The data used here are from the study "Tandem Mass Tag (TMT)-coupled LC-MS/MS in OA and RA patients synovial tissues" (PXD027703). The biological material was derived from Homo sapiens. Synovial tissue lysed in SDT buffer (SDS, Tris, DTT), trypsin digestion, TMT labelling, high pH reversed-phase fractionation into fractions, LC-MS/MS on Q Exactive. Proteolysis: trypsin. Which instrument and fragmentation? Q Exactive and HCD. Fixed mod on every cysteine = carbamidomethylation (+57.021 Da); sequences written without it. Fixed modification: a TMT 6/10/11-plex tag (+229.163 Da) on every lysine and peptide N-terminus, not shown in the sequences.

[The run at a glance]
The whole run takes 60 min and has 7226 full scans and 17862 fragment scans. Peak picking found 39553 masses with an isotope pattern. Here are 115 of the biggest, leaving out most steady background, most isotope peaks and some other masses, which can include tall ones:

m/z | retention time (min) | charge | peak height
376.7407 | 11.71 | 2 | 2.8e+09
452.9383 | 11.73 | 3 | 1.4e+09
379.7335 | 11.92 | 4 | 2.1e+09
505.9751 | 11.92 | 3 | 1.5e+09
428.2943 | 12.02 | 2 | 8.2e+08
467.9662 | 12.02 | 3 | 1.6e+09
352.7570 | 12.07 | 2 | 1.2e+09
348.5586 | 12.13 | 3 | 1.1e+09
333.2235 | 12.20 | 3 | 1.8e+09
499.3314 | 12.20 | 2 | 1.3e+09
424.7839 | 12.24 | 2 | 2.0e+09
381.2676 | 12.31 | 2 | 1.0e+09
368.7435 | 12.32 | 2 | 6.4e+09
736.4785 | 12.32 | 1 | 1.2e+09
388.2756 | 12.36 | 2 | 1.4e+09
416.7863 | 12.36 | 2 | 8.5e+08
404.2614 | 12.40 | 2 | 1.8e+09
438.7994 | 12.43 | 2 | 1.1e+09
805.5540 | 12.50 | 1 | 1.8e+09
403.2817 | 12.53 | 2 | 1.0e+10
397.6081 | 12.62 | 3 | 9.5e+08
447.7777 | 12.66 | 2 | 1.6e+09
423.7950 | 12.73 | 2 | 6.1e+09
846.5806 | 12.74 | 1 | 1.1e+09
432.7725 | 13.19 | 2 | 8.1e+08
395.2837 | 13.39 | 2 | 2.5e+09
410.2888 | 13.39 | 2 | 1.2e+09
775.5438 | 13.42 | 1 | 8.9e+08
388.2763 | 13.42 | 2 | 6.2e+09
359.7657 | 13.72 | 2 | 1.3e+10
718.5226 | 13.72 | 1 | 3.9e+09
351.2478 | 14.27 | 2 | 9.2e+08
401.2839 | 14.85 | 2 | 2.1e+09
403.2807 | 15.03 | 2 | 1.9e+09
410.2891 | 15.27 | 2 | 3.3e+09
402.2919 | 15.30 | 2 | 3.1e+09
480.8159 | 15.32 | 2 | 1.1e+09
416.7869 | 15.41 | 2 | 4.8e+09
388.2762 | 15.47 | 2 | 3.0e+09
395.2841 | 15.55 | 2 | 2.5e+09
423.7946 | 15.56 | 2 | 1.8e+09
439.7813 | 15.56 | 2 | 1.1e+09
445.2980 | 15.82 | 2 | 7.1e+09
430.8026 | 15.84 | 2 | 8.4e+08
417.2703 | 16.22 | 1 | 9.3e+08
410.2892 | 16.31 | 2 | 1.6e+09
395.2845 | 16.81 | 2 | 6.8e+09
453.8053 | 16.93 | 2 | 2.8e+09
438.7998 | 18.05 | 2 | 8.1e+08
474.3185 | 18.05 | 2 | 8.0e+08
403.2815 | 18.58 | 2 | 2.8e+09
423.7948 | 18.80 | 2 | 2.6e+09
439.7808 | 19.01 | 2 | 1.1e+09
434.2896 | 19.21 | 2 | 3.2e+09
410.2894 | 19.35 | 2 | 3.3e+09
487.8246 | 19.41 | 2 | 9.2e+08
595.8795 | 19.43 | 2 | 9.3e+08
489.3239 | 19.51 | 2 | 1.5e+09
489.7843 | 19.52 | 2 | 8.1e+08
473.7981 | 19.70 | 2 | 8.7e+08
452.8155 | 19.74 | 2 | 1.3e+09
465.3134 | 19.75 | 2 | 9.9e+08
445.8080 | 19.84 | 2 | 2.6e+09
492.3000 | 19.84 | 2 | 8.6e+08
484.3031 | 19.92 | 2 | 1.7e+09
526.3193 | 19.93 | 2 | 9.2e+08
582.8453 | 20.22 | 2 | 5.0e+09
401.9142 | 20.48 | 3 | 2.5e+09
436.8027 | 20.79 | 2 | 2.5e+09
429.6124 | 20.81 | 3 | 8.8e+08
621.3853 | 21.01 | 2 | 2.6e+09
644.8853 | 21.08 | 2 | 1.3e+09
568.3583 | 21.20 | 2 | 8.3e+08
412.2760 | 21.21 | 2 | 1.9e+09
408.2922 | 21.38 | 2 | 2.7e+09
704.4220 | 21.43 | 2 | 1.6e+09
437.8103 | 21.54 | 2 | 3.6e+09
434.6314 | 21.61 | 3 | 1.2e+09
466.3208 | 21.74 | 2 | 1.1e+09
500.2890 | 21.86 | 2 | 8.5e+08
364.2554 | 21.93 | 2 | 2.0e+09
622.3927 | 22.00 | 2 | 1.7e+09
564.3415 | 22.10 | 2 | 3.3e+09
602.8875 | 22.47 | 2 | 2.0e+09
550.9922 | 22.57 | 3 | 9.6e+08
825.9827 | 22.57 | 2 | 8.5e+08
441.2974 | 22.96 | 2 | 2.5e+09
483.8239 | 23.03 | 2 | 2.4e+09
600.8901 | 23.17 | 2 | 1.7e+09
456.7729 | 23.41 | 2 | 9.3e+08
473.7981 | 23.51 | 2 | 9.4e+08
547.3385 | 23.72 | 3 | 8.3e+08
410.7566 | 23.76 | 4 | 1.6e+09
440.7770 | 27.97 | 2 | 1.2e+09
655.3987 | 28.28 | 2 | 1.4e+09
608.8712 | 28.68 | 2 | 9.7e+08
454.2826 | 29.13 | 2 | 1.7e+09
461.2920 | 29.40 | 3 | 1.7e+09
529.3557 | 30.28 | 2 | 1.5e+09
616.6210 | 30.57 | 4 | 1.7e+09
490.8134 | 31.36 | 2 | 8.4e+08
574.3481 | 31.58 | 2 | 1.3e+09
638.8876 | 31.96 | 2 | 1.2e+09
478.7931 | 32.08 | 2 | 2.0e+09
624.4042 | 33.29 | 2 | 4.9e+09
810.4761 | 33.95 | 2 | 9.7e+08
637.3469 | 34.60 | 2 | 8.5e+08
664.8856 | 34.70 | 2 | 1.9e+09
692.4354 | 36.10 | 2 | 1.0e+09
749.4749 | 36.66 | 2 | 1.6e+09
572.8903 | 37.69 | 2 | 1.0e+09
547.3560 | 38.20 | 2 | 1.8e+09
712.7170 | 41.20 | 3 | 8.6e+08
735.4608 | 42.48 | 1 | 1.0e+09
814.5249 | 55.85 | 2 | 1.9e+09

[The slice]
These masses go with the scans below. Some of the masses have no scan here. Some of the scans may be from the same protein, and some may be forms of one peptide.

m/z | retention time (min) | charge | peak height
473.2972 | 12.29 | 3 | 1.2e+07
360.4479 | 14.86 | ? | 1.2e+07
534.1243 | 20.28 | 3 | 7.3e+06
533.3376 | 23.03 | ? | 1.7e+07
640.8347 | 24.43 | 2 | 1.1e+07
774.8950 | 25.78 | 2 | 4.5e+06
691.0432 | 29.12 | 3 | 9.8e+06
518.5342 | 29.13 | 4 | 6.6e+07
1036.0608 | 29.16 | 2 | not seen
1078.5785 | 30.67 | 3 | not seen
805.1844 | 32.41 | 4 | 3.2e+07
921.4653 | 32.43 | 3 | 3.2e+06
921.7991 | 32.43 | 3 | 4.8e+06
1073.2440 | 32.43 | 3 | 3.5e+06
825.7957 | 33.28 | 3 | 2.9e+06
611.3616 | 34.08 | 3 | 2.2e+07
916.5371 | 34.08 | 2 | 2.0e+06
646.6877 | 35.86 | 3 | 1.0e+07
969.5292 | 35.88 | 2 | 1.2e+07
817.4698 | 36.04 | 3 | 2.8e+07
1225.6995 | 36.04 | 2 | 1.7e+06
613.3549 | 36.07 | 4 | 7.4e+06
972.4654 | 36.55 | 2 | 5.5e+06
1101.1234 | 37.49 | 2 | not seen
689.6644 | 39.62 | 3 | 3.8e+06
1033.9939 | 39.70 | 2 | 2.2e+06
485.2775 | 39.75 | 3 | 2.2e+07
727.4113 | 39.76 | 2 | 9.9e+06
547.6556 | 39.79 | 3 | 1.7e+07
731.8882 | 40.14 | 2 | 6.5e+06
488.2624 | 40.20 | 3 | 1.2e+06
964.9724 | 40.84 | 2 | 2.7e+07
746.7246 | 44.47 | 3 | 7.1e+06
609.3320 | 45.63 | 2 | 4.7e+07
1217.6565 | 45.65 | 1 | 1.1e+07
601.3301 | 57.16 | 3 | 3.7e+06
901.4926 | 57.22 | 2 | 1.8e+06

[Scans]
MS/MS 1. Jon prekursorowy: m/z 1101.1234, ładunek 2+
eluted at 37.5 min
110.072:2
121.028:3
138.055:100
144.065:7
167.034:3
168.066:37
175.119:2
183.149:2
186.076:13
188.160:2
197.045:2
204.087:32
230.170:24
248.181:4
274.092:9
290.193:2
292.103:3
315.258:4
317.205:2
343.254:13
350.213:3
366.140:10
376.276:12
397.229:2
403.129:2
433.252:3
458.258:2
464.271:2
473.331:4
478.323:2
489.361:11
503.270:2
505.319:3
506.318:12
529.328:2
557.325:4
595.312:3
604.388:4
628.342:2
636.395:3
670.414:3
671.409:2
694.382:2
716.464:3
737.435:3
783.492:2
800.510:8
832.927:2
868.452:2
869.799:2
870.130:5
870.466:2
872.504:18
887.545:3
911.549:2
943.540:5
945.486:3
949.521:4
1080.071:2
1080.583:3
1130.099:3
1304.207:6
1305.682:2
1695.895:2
Candidate: LYPIANGNNQSPVDIK
Estimated confidence: 99%
Peak identities: 376.276 [y1], 489.361 [y2], 604.388 [y3], 800.510 [y5], 887.545 [y6], 343.254 [b1], 506.318 [b2], 716.464 [b4], 315.258 [a1], 478.323 [a2], 230.170 [whole tag]

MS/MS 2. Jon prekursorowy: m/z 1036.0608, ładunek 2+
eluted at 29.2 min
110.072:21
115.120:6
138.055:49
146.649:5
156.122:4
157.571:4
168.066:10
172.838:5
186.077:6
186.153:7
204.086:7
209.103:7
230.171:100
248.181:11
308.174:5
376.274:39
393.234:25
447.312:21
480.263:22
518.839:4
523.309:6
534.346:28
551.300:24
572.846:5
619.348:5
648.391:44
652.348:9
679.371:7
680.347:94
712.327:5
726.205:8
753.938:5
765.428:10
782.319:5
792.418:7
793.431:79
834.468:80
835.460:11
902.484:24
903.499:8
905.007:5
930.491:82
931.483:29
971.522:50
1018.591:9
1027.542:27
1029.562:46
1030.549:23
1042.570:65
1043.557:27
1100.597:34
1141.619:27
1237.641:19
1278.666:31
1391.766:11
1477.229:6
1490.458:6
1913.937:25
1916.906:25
Candidate: YSAELHVAHWNSAK
Estimated confidence: 99%
Peak identities: 376.274 [y1], 447.312 [y2], 534.346 [y3], 648.391 [y4], 834.468 [y5], 971.522 [y6], 1042.570 [y7], 1141.619 [y8], 1278.666 [y9], 1391.766 [y10], 393.234 [b1], 480.263 [b2], 551.300 [b3], 680.347 [b4], 793.431 [b5], 930.491 [b6], 1029.562 [b7], 1100.597 [b8], 1237.641 [b9], 523.309 [a3], 652.348 [a4], 1027.542 [prec-NH3++], 209.103 [internal AH], 308.174 [internal HVA], 110.072 [imm H], 230.171 [whole tag]

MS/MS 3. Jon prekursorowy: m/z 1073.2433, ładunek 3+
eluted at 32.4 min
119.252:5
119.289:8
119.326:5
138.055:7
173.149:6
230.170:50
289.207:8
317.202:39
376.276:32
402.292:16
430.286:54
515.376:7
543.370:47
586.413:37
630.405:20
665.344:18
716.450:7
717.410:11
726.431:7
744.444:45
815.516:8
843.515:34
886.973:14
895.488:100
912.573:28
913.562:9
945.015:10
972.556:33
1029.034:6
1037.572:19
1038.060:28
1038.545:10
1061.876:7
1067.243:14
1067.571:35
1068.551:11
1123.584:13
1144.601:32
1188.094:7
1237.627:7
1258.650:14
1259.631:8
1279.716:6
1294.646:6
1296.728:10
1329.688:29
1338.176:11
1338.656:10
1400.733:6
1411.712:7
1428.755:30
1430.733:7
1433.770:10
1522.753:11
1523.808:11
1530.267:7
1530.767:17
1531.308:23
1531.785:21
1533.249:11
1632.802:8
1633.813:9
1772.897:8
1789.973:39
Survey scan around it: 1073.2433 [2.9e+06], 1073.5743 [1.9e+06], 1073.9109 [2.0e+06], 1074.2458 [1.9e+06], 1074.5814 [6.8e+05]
Candidate: SLLSNVEGDNAVPMQHNNRPTQPLK
Estimated confidence: 99%
Peak identities: 376.276 [y1], 586.413 [y3], 815.516 [y5], 912.573 [y6], 717.410 [y10++], 1789.973 [y13], 895.488 [y13++], 945.015 [y14++], 1037.572 [y16++], 1123.584 [y18++], 1188.094 [y19++], 1237.627 [y20++], 1294.646 [y21++], 1338.176 [y22++], 317.202 [b1], 430.286 [b2], 543.370 [b3], 630.405 [b4], 744.444 [b5], 843.515 [b6], 972.556 [b7], 1144.601 [b9], 1258.650 [b10], 1329.688 [b11], 1428.755 [b12], 1279.716 [y9-NH3], 886.973 [y13-NH3++], 1029.034 [y16-NH3++], 726.431 [b5-H2O], 1411.712 [b12-NH3], 289.207 [a1], 402.292 [a2], 515.376 [a3], 716.450 [a5], 1067.243 [prec-H2O+++], 1067.571 [prec-NH3+++], 230.170 [whole tag]

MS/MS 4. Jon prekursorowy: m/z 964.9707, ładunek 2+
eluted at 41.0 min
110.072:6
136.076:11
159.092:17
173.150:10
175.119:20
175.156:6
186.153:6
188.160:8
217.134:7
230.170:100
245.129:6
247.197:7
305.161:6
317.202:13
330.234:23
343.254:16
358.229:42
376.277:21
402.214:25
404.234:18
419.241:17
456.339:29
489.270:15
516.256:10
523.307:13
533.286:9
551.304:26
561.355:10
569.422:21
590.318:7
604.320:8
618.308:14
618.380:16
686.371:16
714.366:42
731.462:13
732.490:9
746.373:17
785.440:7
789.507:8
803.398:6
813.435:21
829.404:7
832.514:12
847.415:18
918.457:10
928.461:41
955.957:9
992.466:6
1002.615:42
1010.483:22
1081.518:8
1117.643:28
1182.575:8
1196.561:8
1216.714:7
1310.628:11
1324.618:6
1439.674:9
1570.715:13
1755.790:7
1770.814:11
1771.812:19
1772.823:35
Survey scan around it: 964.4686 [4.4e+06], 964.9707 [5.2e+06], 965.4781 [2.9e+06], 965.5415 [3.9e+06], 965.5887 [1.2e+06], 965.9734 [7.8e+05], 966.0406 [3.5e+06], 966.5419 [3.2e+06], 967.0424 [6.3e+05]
Candidate: QMEQTYWQANPFR isolated at M+1
Estimated confidence: 99%
Peak identities: 175.119 [y1], 419.241 [y3], 533.286 [y4], 604.320 [y5], 918.457 [y7], 1081.518 [y8], 1182.575 [y9], 1310.628 [y10], 1439.674 [y11], 1570.715 [y12], 358.229 [b1], 489.270 [b2], 618.308 [b3], 746.373 [b4], 847.415 [b5], 1010.483 [b6], 1196.561 [b7], 1324.618 [b8], 305.161 [y2-NH3], 402.214 [y3-NH3], 516.256 [y4-NH3], 829.404 [b5-H2O], 992.466 [b6-H2O], 330.234 [a1], 590.318 [a3], 955.957 [prec-NH3++], 136.076 [imm Y], 159.092 [imm W], 230.170 [whole tag]

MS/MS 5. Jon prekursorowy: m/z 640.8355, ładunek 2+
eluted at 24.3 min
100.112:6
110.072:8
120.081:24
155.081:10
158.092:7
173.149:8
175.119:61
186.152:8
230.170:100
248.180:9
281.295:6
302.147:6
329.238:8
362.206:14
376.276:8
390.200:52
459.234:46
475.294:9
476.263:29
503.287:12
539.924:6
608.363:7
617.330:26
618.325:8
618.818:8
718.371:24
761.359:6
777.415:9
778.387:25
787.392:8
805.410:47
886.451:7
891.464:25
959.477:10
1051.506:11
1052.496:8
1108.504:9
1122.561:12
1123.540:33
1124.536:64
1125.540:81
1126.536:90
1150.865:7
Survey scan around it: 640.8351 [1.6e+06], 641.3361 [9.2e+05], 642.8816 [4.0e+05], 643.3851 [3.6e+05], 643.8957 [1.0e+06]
Candidate: CINTSPGFR
Estimated confidence: 99%
Peak identities: 175.119 [y1], 476.263 [y4], 778.387 [y7], 891.464 [y8], 390.200 [b1], 503.287 [b2], 617.330 [b3], 718.371 [b4], 805.410 [b5], 959.477 [b7], 158.092 [y1-NH3], 459.234 [y4-NH3], 761.359 [y7-NH3], 787.392 [b5-H2O], 362.206 [a1], 475.294 [a2], 777.415 [a5], 155.081 [internal PG], 120.081 [imm F], 230.170 [whole tag]

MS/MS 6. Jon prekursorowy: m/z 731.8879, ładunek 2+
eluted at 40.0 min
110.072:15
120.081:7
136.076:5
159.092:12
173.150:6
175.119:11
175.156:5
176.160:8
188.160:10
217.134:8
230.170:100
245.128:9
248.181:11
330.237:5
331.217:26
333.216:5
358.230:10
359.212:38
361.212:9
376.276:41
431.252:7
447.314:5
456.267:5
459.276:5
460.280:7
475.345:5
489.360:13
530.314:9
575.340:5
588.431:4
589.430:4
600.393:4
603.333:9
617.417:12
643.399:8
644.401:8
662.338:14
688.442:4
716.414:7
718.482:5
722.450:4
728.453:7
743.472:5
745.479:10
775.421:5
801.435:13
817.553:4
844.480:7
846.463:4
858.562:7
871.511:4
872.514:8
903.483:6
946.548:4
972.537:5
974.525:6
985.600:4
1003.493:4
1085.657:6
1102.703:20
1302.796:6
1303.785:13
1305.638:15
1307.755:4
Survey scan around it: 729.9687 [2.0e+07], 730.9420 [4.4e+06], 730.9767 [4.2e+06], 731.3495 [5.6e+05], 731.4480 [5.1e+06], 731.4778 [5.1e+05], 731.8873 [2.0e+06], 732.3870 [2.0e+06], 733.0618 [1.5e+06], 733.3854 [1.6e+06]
Candidate: MVSDIAGAWQR
Estimated confidence: 90%
Peak identities: 175.119 [y1], 801.435 [y7], 1003.493 [y9], 361.212 [b1], 460.280 [b2], 662.338 [b4], 775.421 [b5], 846.463 [b6], 903.483 [b7], 974.525 [b8], 333.216 [a1], 159.092 [imm W], 230.170 [whole tag]

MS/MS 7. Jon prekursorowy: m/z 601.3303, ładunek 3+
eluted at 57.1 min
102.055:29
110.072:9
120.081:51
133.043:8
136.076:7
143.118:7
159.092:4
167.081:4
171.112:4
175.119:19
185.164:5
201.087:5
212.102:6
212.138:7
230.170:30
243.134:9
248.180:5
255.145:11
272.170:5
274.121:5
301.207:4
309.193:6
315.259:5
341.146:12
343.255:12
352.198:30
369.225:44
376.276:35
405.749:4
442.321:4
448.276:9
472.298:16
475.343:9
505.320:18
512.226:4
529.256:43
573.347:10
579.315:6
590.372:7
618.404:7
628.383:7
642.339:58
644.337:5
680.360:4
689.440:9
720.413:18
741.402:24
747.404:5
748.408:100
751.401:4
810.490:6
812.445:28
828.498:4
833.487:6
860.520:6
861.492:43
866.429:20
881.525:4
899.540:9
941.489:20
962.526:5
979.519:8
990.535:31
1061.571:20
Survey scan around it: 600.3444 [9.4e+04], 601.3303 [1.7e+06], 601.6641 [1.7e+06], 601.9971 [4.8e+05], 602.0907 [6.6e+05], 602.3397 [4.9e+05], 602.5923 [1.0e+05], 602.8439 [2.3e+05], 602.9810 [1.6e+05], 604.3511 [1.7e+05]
Candidate: IEEFLEAVLCPPR
Estimated confidence: 99%
Peak identities: 175.119 [y1], 272.170 [y2], 369.225 [y3], 529.256 [y4], 642.339 [y5], 741.402 [y6], 812.445 [y7], 941.489 [y8], 343.255 [b1], 472.298 [b2], 748.408 [b4], 861.492 [b5], 990.535 [b6], 1061.571 [b7], 255.145 [y2-NH3], 352.198 [y3-NH3], 512.226 [y4-NH3], 315.259 [a1], 573.347 [a3], 720.413 [a4], 143.118 [internal AV-CO], 171.112 [internal AV], 201.087 [internal EA], 243.134 [internal LE], 274.121 [internal LC], 102.055 [imm E], 120.081 [imm F], 133.043 [imm C(cam)], 230.170 [whole tag]
Apparently also in the isolation window: AFMTADLPNELIELLEK/4 at m/z 602.09, with 376.276 [y1], 448.276 [b2], 505.320 [y2], 579.315 [b3], 618.404 [y3], 680.360 [b4], 751.401 [b5], 866.429 [b6], 979.519 [b7]

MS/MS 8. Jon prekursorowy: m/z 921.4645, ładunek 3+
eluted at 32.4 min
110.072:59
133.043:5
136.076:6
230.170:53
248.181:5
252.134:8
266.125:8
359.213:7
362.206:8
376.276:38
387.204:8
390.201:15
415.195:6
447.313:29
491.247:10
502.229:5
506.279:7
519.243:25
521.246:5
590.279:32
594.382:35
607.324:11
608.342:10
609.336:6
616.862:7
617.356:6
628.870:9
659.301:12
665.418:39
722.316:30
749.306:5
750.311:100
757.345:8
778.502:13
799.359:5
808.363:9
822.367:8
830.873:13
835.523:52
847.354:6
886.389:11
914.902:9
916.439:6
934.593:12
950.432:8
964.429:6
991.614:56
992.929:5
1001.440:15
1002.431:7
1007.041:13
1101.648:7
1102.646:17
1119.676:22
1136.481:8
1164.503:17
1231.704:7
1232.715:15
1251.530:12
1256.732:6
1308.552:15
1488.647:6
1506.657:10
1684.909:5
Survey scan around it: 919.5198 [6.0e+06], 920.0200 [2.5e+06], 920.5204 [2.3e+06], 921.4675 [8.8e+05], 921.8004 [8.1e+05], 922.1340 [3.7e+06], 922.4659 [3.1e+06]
Candidate: CEACPPGYSGPTHQGVGLAFAK
Estimated confidence: 99%
Peak identities: 376.276 [y1], 447.313 [y2], 594.382 [y3], 665.418 [y4], 778.502 [y5], 835.523 [y6], 934.593 [y7], 991.614 [y8], 1119.676 [y9], 1256.732 [y10], 628.870 [y10++], 1007.041 [y18++], 390.201 [b1], 519.243 [b2], 590.279 [b3], 750.311 [b4], 1001.440 [b7], 1164.503 [b8], 1251.530 [b9], 1308.552 [b10], 1506.657 [b12], 822.367 [b13++], 886.389 [b14++], 914.902 [b15++], 964.429 [b16++], 1102.646 [y9-NH3], 1488.647 [b12-H2O], 362.206 [a1], 491.247 [a2], 722.316 [a4], 252.134 [internal PPG], 266.125 [internal HQ], 415.195 [internal PPGY], 502.229 [internal PPGYS], 521.246 [internal PTHQG], 110.072 [imm H], 133.043 [imm C(cam)], 136.076 [imm Y], 230.170 [whole tag]

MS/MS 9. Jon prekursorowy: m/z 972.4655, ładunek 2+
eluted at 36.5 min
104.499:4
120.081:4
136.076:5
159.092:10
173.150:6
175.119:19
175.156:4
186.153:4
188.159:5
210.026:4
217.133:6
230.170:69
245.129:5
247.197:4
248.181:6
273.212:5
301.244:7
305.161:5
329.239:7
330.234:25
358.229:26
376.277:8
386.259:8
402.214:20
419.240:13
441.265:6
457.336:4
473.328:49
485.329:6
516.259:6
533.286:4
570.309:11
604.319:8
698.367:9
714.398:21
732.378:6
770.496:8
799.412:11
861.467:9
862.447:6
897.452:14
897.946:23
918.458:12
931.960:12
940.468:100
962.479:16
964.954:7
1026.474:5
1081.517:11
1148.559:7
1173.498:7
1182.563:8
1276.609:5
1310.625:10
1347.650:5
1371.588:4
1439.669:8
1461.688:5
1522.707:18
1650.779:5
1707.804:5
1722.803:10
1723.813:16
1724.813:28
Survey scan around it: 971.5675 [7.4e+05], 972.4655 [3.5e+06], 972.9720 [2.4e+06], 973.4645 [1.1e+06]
Candidate: QM[+15.9949]EQTYWQANPFR
Estimated confidence: 99%
Peak identities: 175.119 [y1], 419.240 [y3], 533.286 [y4], 604.319 [y5], 732.378 [y6], 918.458 [y7], 1081.517 [y8], 1182.563 [y9], 1310.625 [y10], 1439.669 [y11], 358.229 [b1], 1026.474 [b6], 305.161 [y2-NH3], 402.214 [y3-NH3], 516.259 [y4-NH3], 1522.707 [y12-CH4SO], 441.265 [b2-CH4SO], 570.309 [b3-CH4SO], 698.367 [b4-CH4SO], 799.412 [b5-CH4SO], 962.479 [b6-CH4SO], 1148.559 [b7-CH4SO], 1276.609 [b8-CH4SO], 1347.650 [b9-CH4SO], 1461.688 [b10-CH4SO], 330.234 [a1], 940.468 [prec-CH4SO++], 120.081 [imm F], 136.076 [imm Y], 159.092 [imm W], 230.170 [whole tag]

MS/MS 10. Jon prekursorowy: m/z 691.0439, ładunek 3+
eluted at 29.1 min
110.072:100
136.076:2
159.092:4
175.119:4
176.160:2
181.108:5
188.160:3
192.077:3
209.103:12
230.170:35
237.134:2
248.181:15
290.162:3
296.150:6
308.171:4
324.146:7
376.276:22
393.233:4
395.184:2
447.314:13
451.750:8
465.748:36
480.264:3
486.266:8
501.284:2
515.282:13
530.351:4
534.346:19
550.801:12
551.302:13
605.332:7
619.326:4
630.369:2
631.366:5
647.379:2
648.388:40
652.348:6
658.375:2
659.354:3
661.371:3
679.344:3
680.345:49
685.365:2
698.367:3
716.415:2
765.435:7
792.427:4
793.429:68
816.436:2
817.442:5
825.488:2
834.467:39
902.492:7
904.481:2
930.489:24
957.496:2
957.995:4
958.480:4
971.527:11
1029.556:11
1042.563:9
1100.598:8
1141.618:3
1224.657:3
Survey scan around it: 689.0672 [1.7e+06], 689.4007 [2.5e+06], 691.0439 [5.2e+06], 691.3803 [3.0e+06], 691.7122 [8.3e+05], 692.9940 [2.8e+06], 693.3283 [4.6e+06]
The same neutral mass as scan 2, at another charge and at about the same time. Shared peaks include that scan's b8, y1, y2, y3, y4, y5, y6 and y7.
Candidate: YSAELHVAHWNSAK
Estimated confidence: 99%
Peak identities: 376.276 [y1], 447.314 [y2], 534.346 [y3], 648.388 [y4], 834.467 [y5], 971.527 [y6], 486.266 [y6++], 1042.563 [y7], 393.233 [b1], 480.264 [b2], 551.302 [b3], 680.345 [b4], 793.429 [b5], 930.489 [b6], 465.748 [b6++], 1029.556 [b7], 515.282 [b7++], 1100.598 [b8], 550.801 [b8++], 619.326 [b9++], 631.366 [y4-NH3], 817.442 [y5-NH3], 652.348 [a4], 765.435 [a5], 902.492 [a6], 685.365 [prec-NH3+++], 181.108 [internal AH-CO], 209.103 [internal AH], 237.134 [internal HV], 296.150 [internal HW-CO], 308.171 [internal HVA], 324.146 [internal HW], 395.184 [internal AHW], 110.072 [imm H], 136.076 [imm Y], 159.092 [imm W], 230.170 [whole tag]

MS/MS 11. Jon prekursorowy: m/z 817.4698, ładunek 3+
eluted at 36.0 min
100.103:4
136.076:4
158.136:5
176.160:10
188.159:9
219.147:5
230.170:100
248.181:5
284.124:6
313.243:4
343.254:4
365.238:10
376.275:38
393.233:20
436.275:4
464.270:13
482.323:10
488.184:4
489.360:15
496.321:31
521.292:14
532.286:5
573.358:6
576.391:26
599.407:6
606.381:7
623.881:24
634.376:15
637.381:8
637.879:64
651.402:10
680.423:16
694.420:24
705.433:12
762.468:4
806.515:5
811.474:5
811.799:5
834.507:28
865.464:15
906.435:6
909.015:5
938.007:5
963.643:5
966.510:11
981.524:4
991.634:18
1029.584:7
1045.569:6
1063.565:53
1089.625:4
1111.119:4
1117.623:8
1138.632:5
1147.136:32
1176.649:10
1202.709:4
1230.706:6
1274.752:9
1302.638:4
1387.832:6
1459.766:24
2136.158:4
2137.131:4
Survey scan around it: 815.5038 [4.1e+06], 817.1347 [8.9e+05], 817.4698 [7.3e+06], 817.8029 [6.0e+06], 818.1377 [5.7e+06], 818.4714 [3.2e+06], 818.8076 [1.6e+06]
Candidate: YAGLKPGELPTCESLK
Estimated confidence: 99%
Peak identities: 376.275 [y1], 489.360 [y2], 576.391 [y3], 705.433 [y4], 865.464 [y5], 966.510 [y6], 1063.565 [y7], 532.286 [y7++], 1176.649 [y8], 1459.766 [y11], 909.015 [y12++], 1029.584 [y15++], 393.233 [b1], 464.270 [b2], 521.292 [b3], 634.376 [b4], 991.634 [b5], 496.321 [b5++], 573.358 [b7++], 1274.752 [b8], 637.879 [b8++], 1387.832 [b9], 694.420 [b9++], 938.007 [b13++], 981.524 [b14++], 365.238 [a1], 436.275 [a2], 606.381 [a4], 963.643 [a5], 811.799 [prec-NH3+++], 284.124 [internal PGE], 488.184 [internal PTCE], 599.407 [internal AGLK], 136.076 [imm Y], 230.170 [whole tag]

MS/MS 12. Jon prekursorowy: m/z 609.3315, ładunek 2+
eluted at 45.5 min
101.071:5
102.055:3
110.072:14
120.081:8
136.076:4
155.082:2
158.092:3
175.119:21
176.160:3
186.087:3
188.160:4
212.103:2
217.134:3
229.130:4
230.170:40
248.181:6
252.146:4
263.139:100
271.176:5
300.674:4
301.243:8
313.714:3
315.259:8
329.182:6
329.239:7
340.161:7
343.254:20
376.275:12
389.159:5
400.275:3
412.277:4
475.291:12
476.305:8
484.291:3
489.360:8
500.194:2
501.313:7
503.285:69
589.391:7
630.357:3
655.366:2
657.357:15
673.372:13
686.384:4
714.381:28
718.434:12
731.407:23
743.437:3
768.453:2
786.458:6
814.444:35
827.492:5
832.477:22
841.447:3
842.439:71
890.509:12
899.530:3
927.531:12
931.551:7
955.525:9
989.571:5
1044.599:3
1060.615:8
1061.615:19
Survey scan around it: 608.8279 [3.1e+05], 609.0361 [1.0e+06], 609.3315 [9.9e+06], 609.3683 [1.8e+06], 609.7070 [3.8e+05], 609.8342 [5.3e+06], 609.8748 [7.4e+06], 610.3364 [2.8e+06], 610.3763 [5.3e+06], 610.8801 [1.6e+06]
Candidate: LCPGGQLPF
Estimated confidence: 99%
Peak identities: 263.139 [y2], 343.254 [b1], 503.285 [b2], 657.357 [b4], 714.381 [b5], 842.439 [b6], 955.525 [b7], 315.259 [a1], 475.291 [a2], 686.384 [a5], 814.444 [a6], 927.531 [a7], 155.082 [internal PG], 158.092 [internal GQ-CO], 186.087 [internal GQ], 212.103 [internal PGG], 340.161 [internal PGGQ], 101.071 [imm Q], 120.081 [imm F], 230.170 [whole tag]

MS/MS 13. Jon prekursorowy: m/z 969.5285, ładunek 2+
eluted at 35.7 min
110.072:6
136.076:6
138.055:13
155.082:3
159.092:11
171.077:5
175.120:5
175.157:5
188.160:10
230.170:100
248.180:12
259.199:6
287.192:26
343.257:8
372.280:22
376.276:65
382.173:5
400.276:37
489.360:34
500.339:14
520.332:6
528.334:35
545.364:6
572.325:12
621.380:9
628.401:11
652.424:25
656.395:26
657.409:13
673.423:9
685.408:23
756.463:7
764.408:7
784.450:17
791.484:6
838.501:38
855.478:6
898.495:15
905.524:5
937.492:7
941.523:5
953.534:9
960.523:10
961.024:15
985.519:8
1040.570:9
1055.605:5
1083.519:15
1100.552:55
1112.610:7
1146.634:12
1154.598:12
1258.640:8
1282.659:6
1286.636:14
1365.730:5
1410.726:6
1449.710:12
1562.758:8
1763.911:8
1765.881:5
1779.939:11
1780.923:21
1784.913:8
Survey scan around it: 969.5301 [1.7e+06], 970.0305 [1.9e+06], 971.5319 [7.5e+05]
Candidate: GLQQQNSDWYLK
Estimated confidence: 99%
Peak identities: 376.276 [y1], 489.360 [y2], 652.424 [y3], 838.501 [y4], 953.534 [y5], 1040.570 [y6], 1154.598 [y7], 1282.659 [y8], 1410.726 [y9], 287.192 [b1], 400.276 [b2], 528.334 [b3], 656.395 [b4], 784.450 [b5], 898.495 [b6], 985.519 [b7], 1100.552 [b8], 1286.636 [b9], 1449.710 [b10], 1083.519 [b8-NH3], 259.199 [a1], 372.280 [a2], 500.339 [a3], 628.401 [a4], 1258.640 [a9], 960.523 [prec-H2O++], 961.024 [prec-NH3++], 136.076 [imm Y], 159.092 [imm W], 230.170 [whole tag]

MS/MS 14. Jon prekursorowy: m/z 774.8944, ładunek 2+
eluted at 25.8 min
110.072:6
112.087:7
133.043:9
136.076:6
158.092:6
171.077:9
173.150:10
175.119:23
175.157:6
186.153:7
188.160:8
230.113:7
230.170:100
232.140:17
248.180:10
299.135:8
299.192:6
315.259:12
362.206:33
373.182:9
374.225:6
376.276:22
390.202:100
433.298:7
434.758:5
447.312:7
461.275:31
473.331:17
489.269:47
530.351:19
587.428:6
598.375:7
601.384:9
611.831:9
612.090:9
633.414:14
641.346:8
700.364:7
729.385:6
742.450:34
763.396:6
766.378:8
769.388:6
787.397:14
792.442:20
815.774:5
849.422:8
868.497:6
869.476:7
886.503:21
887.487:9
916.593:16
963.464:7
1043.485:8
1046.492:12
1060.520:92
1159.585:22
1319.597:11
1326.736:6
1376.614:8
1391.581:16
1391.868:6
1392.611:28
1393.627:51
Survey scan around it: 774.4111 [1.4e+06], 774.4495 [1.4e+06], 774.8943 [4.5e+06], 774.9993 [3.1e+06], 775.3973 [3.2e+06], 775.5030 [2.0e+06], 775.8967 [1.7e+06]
Candidate: CVPNSVCINTR
Estimated confidence: 99%
Peak identities: 175.119 [y1], 849.422 [y7], 963.464 [y8], 1060.520 [y9], 390.202 [b1], 489.269 [b2], 700.364 [b4], 787.397 [b5], 1046.492 [b7], 1159.585 [b8], 158.092 [y1-NH3], 373.182 [y3-NH3], 1043.485 [y9-NH3], 769.388 [b5-H2O], 362.206 [a1], 461.275 [a2], 766.378 [prec-NH3++], 299.135 [internal PNS], 112.087 [imm R-NH3], 133.043 [imm C(cam)], 230.170 [whole tag]

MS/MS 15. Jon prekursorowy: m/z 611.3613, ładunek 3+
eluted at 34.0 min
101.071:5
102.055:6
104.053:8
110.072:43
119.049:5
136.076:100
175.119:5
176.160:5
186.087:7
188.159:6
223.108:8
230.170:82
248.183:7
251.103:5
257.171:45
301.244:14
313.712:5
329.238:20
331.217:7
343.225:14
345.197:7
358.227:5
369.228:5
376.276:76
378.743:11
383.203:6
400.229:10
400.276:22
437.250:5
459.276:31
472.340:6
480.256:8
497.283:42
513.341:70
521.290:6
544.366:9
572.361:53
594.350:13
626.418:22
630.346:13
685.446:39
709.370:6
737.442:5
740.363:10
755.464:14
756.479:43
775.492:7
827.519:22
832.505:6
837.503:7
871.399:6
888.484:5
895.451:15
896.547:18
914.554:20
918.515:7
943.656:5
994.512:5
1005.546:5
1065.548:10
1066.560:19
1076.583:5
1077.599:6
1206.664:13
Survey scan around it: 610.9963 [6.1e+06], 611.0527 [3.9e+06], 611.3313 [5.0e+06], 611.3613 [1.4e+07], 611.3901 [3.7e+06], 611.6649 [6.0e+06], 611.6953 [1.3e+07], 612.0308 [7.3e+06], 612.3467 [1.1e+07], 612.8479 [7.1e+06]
Candidate: TQILAASYELHK
Estimated confidence: 99%
Peak identities: 376.276 [y1], 513.341 [y2], 257.171 [y2++], 626.418 [y3], 313.712 [y3++], 755.464 [y4], 918.515 [y5], 1005.546 [y6], 1076.583 [y7], 331.217 [b1], 459.276 [b2], 572.361 [b3], 685.446 [b4], 756.479 [b5], 827.519 [b6], 914.554 [b7], 1077.599 [b8], 1206.664 [b9], 737.442 [y4-H2O], 369.228 [y4-H2O++], 896.547 [b7-H2O], 544.366 [a3], 223.108 [internal SY-CO], 251.103 [internal SY], 101.071 [imm Q], 102.055 [imm E], 110.072 [imm H], 136.076 [imm Y], 230.170 [whole tag]
Apparently also in the isolation window: VALVYGQMNEPPGAR/3 at m/z 611.00, with 175.119 [y1], 400.229 [y4], 400.276 [b2], 497.283 [y5], 740.363 [y7], 775.492 [b5]

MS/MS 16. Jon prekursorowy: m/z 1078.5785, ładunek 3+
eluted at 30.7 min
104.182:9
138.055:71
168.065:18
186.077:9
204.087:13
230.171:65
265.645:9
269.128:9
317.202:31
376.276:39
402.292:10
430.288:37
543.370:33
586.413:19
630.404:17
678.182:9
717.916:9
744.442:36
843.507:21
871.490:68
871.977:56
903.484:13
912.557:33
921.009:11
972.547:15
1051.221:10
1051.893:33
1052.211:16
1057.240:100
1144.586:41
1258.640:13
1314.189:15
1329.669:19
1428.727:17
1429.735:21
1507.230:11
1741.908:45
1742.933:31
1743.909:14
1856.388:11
Relative to scan 3, this peptide measures about 16.01 Da heavier. Shared peaks include scan 3's b7, b9, b10, b11, b12, y1, y3 and y6. Shifted by that mass, divided by the ion's charge: that scan's y13++ to 903.484.
Candidate: SLLSNVEGDNAVPM[+15.9949]QHNNRPTQPLK
Estimated confidence: 98%
Peak identities: 376.276 [y1], 586.413 [y3], 912.557 [y6], 903.484 [y13++], 317.202 [b1], 430.288 [b2], 543.370 [b3], 630.404 [b4], 744.442 [b5], 843.507 [b6], 972.547 [b7], 1144.586 [b9], 1258.640 [b10], 1329.669 [b11], 1428.727 [b12], 1429.735 [b24++], 871.490 [y13-CH4SO++], 402.292 [a2], 1057.240 [prec-CH4SO+++], 230.171 [whole tag]

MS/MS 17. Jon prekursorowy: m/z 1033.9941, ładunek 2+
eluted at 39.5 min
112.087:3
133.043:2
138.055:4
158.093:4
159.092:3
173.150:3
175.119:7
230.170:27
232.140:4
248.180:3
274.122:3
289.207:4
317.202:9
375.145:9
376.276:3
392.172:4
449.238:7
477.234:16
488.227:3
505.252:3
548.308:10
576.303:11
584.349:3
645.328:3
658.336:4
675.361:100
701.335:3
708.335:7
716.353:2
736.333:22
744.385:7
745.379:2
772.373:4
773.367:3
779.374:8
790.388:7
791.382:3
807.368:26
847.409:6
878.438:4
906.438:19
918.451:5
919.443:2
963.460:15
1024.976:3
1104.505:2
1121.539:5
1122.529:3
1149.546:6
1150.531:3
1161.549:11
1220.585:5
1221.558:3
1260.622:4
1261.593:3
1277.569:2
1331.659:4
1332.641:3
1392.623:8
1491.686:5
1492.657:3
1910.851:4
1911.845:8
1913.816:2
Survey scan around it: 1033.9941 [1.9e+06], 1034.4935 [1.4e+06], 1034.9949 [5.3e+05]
Candidate: SCVCAVGWAGN[+0.9840]GILCGR
Estimated confidence: 99%
Peak identities: 175.119 [y1], 232.140 [y2], 392.172 [y3], 505.252 [y4], 675.361 [y6], 790.388 [y7], 847.409 [y8], 918.451 [y9], 1161.549 [y11], 1260.622 [y12], 1331.659 [y13], 1491.686 [y14], 317.202 [b1], 477.234 [b2], 576.303 [b3], 736.333 [b4], 807.368 [b5], 906.438 [b6], 963.460 [b7], 1149.546 [b8], 1220.585 [b9], 1392.623 [b11], 158.093 [y1-NH3], 375.145 [y3-NH3], 488.227 [y4-NH3], 658.336 [y6-NH3], 773.367 [y7-NH3], 289.207 [a1], 449.238 [a2], 548.308 [a3], 708.335 [a4], 779.374 [a5], 878.438 [a6], 1121.539 [a8], 274.122 [internal LC], 112.087 [imm R-NH3], 133.043 [imm C(cam)], 159.092 [imm W], 230.170 [whole tag]

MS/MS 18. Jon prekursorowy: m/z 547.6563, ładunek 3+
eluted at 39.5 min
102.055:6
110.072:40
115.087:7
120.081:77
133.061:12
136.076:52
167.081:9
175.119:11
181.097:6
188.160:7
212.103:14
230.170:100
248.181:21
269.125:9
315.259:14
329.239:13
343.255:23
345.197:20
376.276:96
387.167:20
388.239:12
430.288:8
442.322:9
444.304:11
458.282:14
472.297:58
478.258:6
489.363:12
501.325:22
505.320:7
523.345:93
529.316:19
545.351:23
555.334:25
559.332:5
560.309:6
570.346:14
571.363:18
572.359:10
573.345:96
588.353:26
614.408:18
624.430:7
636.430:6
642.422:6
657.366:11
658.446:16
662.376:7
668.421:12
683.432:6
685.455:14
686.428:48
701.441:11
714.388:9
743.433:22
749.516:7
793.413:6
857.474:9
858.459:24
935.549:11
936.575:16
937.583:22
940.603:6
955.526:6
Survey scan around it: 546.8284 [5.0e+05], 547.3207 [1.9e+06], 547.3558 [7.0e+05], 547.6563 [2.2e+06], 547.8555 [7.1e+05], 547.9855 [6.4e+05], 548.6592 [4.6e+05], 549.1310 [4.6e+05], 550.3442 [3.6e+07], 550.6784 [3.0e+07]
Candidate: GTLLALEGPGLSQR
Estimated confidence: 90%
Peak identities: 175.119 [y1], 560.309 [y5], 657.366 [y6], 714.388 [y7], 388.239 [b2], 501.325 [b3], 614.408 [b4], 685.455 [b5], 102.055 [imm E], 230.170 [whole tag]
Apparently also in the isolation window: IETIPNGYFK/3 at m/z 547.32, with 376.276 [y1], 472.297 [b2], 523.345 [y2], 573.345 [b3], 686.428 [b4], 743.433 [y4], 857.474 [y5]

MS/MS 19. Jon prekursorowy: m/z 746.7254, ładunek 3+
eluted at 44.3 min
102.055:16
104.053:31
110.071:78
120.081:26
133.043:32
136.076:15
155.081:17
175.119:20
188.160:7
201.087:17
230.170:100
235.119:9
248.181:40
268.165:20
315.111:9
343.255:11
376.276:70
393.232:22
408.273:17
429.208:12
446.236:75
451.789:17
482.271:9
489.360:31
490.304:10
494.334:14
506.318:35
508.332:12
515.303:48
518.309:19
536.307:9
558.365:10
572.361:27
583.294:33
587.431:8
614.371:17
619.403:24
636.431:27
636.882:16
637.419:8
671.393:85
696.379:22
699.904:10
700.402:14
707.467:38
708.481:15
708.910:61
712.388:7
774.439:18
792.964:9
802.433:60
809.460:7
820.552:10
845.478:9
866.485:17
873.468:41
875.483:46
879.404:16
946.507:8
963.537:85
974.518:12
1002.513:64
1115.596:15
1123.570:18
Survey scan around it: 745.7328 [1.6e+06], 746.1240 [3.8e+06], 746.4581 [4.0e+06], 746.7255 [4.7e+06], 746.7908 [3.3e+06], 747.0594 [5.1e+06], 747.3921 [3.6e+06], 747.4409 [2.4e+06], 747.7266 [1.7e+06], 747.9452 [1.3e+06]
Candidate: LGDVGMAELCPGLLHPSSR
Estimated confidence: 99%
Peak identities: 175.119 [y1], 446.236 [y4], 583.294 [y5], 696.379 [y6], 809.460 [y7], 866.485 [y8], 963.537 [y9], 482.271 [y9++], 1123.570 [y10], 343.255 [b1], 515.303 [b3], 614.371 [b4], 671.393 [b5], 802.433 [b6], 873.468 [b7], 1002.513 [b8], 1115.596 [b9], 429.208 [y4-NH3], 946.507 [y9-NH3], 774.439 [a6], 845.478 [a7], 974.518 [a8], 155.081 [internal PG], 201.087 [internal AE], 235.119 [internal HP], 268.165 [internal PGL], 315.111 [internal CPG], 518.309 [internal PGLLH], 102.055 [imm E], 104.053 [imm M], 110.071 [imm H], 133.043 [imm C(cam)], 230.170 [whole tag]

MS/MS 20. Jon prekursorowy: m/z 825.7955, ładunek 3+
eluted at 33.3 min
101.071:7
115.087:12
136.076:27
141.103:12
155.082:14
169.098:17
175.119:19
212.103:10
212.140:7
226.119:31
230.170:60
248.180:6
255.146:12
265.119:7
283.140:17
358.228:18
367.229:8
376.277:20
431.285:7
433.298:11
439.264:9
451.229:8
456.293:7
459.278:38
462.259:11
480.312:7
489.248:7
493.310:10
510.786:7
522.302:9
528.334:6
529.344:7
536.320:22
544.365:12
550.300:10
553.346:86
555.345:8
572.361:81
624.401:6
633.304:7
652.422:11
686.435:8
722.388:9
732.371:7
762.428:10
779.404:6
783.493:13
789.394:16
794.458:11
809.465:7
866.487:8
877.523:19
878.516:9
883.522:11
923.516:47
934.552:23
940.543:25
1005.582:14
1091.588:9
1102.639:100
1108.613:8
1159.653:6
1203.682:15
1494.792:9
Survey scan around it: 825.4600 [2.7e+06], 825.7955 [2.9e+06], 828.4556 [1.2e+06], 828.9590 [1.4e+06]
Candidate: QTLPRGGPAYTPAGPQVPPLAR isolated at M+2
Estimated confidence: 60%
Alternatives: Q[+0.9840]TLPRGGPAYTPAGPQVPPLAR isolated at M+1 (30%)
Peak identities, taking the likeliest candidate: 175.119 [y1], 456.293 [y4], 553.346 [y5], 652.422 [y6], 877.523 [y8], 439.264 [y8++], 934.552 [y9], 1005.582 [y10], 1102.639 [y11], 1203.682 [y12], 358.228 [b1], 459.278 [b2], 572.361 [b3], 536.320 [y5-NH3], 431.285 [a2], 544.365 [a3], 141.103 [internal PA-CO], 155.082 [internal GP], 169.098 [internal PA], 212.103 [internal GGP], 226.119 [internal PQ], 265.119 [internal YT], 283.140 [internal GPQ], 451.229 [internal PAGPQ], 550.300 [internal PAGPQV], 101.071 [imm Q], 136.076 [imm Y], 230.170 [whole tag]

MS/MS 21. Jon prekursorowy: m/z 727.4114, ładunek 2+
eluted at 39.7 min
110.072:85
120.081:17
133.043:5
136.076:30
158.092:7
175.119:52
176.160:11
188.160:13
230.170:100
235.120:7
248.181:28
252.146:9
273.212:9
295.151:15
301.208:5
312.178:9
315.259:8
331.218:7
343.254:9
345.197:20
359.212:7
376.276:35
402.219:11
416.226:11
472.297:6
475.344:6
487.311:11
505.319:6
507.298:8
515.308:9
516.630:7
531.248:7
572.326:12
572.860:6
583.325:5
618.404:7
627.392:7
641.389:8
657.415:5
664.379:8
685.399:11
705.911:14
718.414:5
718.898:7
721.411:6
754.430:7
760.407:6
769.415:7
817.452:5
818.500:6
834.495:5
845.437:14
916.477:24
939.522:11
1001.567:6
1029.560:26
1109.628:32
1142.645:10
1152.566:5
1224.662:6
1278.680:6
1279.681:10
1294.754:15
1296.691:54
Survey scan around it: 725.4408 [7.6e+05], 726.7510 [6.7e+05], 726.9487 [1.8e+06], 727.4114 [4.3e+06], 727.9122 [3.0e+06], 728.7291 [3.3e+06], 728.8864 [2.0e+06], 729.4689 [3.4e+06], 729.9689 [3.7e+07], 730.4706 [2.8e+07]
Candidate: DGLGLCALIHR
Estimated confidence: 99%
Peak identities: 175.119 [y1], 312.178 [y2], 769.415 [y6], 939.522 [y8], 1109.628 [y10], 345.197 [b1], 402.219 [b2], 515.308 [b3], 572.326 [b4], 845.437 [b6], 916.477 [b7], 1029.560 [b8], 1142.645 [b9], 158.092 [y1-NH3], 295.151 [y2-NH3], 487.311 [a3], 1001.567 [a8], 718.414 [prec-H2O++], 718.898 [prec-NH3++], 110.072 [imm H], 133.043 [imm C(cam)], 230.170 [whole tag]

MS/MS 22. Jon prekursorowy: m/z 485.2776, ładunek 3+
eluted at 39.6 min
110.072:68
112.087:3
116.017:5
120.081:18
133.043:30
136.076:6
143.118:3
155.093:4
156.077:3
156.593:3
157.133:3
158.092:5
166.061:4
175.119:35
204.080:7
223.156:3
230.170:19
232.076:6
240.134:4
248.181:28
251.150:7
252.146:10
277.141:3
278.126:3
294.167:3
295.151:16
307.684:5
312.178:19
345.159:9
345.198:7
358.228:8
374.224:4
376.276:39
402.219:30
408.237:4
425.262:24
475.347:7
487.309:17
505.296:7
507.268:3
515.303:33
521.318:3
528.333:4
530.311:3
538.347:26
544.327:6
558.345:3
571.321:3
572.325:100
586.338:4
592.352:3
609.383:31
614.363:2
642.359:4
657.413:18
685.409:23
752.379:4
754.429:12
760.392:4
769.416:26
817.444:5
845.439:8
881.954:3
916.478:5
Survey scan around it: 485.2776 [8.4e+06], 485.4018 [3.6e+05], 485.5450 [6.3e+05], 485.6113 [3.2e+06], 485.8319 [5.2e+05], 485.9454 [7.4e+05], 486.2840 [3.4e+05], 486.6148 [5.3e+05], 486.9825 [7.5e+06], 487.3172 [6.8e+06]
Same neutral mass as scan 21, in a different charge state and at about the same time. Shared peaks include that scan's b2, b3, b4, b6, b7, y1, y2 and y6.
Candidate: DGLGLCALIHR
Estimated confidence: 99%
Peak identities: 175.119 [y1], 312.178 [y2], 156.593 [y2++], 425.262 [y3], 538.347 [y4], 609.383 [y5], 769.416 [y6], 345.198 [b1], 402.219 [b2], 515.303 [b3], 572.325 [b4], 685.409 [b5], 845.439 [b6], 916.478 [b7], 158.092 [y1-NH3], 294.167 [y2-H2O], 295.151 [y2-NH3], 408.237 [y3-NH3], 521.318 [y4-NH3], 592.352 [y5-NH3], 374.224 [a2], 487.309 [a3], 544.327 [a4], 657.413 [a5], 817.444 [a6], 204.080 [internal CA-CO], 223.156 [internal IH-CO], 232.076 [internal CA], 251.150 [internal IH], 345.159 [internal LCA], 110.072 [imm H], 112.087 [imm R-NH3], 133.043 [imm C(cam)], 230.170 [whole tag]

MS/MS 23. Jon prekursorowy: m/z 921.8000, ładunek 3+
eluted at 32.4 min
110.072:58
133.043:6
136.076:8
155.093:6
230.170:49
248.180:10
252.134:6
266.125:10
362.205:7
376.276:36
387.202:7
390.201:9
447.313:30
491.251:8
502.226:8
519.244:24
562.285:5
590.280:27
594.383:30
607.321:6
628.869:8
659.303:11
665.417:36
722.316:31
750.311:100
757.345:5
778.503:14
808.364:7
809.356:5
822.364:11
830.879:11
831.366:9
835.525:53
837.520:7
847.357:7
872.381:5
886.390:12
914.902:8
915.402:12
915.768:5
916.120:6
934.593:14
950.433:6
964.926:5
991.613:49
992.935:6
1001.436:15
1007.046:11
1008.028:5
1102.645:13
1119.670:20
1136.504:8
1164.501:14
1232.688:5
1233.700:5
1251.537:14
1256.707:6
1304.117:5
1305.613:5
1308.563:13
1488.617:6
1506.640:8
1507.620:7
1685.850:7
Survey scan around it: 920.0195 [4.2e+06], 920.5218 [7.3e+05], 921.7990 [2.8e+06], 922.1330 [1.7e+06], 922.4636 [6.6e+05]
Candidate: CEACPPGYSGPTHQGVGLAFAK isolated at M+1
Estimated confidence: 99%
Peak identities: 376.276 [y1], 447.313 [y2], 594.383 [y3], 665.417 [y4], 778.503 [y5], 835.525 [y6], 934.593 [y7], 991.613 [y8], 1119.670 [y9], 628.869 [y10++], 1007.046 [y18++], 390.201 [b1], 519.244 [b2], 590.280 [b3], 750.311 [b4], 847.357 [b5], 1001.436 [b7], 1164.501 [b8], 1251.537 [b9], 1308.563 [b10], 822.364 [b13++], 886.390 [b14++], 914.902 [b15++], 1102.645 [y9-NH3], 362.205 [a1], 491.251 [a2], 562.285 [a3], 722.316 [a4], 1136.504 [a8], 252.134 [internal PPG], 266.125 [internal HQ], 502.226 [internal PPGYS], 110.072 [imm H], 133.043 [imm C(cam)], 136.076 [imm Y], 230.170 [whole tag], 915.402 [b15++ 13C]

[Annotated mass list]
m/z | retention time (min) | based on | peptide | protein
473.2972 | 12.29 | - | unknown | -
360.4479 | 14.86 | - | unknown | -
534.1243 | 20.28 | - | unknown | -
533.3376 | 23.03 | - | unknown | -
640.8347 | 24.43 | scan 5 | CINTSPGFR | COMP
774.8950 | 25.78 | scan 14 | CVPNSVCINTR | COMP
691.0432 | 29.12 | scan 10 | YSAELHVAHWNSAK | CA1
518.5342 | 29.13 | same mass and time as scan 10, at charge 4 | YSAELHVAHWNSAK | CA1
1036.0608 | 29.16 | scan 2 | YSAELHVAHWNSAK | CA1
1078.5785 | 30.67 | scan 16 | SLLSNVEGDNAVPM[+15.9949]QHNNRPTQPLK | CA1
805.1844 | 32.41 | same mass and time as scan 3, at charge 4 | SLLSNVEGDNAVPMQHNNRPTQPLK | CA1
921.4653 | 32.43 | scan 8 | CEACPPGYSGPTHQGVGLAFAK | COMP
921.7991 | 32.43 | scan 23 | CEACPPGYSGPTHQGVGLAFAK isolated at M+1 | COMP
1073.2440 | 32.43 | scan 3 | SLLSNVEGDNAVPMQHNNRPTQPLK | CA1
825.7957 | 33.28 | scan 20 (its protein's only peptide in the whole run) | QTLPRGGPAYTPAGPQVPPLAR isolated at M+2 (uncertain) | LDB3 (rests on one peptide)
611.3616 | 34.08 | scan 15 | TQILAASYELHK | SPTBN1
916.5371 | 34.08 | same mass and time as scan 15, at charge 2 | TQILAASYELHK | SPTBN1
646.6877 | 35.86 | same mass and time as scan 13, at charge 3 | GLQQQNSDWYLK | IQGAP1
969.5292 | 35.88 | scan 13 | GLQQQNSDWYLK | IQGAP1
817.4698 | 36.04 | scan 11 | YAGLKPGELPTCESLK | PGAM2
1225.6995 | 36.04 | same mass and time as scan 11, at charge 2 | YAGLKPGELPTCESLK | PGAM2
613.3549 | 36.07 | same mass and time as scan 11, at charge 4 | YAGLKPGELPTCESLK | PGAM2
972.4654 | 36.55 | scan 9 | QM[+15.9949]EQTYWQANPFR | COMP
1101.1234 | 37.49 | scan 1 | LYPIANGNNQSPVDIK | CA1
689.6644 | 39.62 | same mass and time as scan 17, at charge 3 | SCVCAVGWAGN[+0.9840]GILCGR | COMP
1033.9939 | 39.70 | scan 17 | SCVCAVGWAGN[+0.9840]GILCGR | COMP
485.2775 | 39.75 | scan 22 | DGLGLCALIHR | ACTN2
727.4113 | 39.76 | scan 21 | DGLGLCALIHR | ACTN2
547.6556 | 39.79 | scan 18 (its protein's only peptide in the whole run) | GTLLALEGPGLSQR | THBS2 (rests on one peptide)
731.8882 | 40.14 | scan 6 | MVSDIAGAWQR | ACTN2
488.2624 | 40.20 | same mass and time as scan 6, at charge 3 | MVSDIAGAWQR | ACTN2
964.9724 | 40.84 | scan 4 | QMEQTYWQANPFR isolated at M+1 | COMP
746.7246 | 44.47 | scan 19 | LGDVGMAELCPGLLHPSSR | RNH1
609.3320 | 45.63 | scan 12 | LCPGGQLPF | CLIC1
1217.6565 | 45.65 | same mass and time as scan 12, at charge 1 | LCPGGQLPF | CLIC1
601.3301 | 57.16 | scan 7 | IEEFLEAVLCPPR | CLIC1
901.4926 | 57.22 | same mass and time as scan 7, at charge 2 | IEEFLEAVLCPPR | CLIC1

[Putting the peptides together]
- Scans 1, 2, 3, 10 and 16: 3 peptides of Carbonic anhydrase 1 (CA1, P00915). These scans cover residues 20-35, 115-128 and 229-253 of its 261 residues.
- Scans 4, 5, 8, 9, 14, 17 and 23: 5 peptides of Cartilage oligomeric matrix protein (COMP, P49747). These scans cover residues 142-172, 191-201, 252-268 and 616-628 of its 757 residues.
- Scans 6, 21 and 22: 2 peptides of Alpha-actinin-2 (ACTN2, P35609). These scans cover residues 182-192 and 367-377 of its 894 residues.
- Scans 7 and 12: 2 peptides of Chloride intracellular channel protein 1 (CLIC1, O00299). These scans cover residues 58-66 and 80-92 of its 241 residues.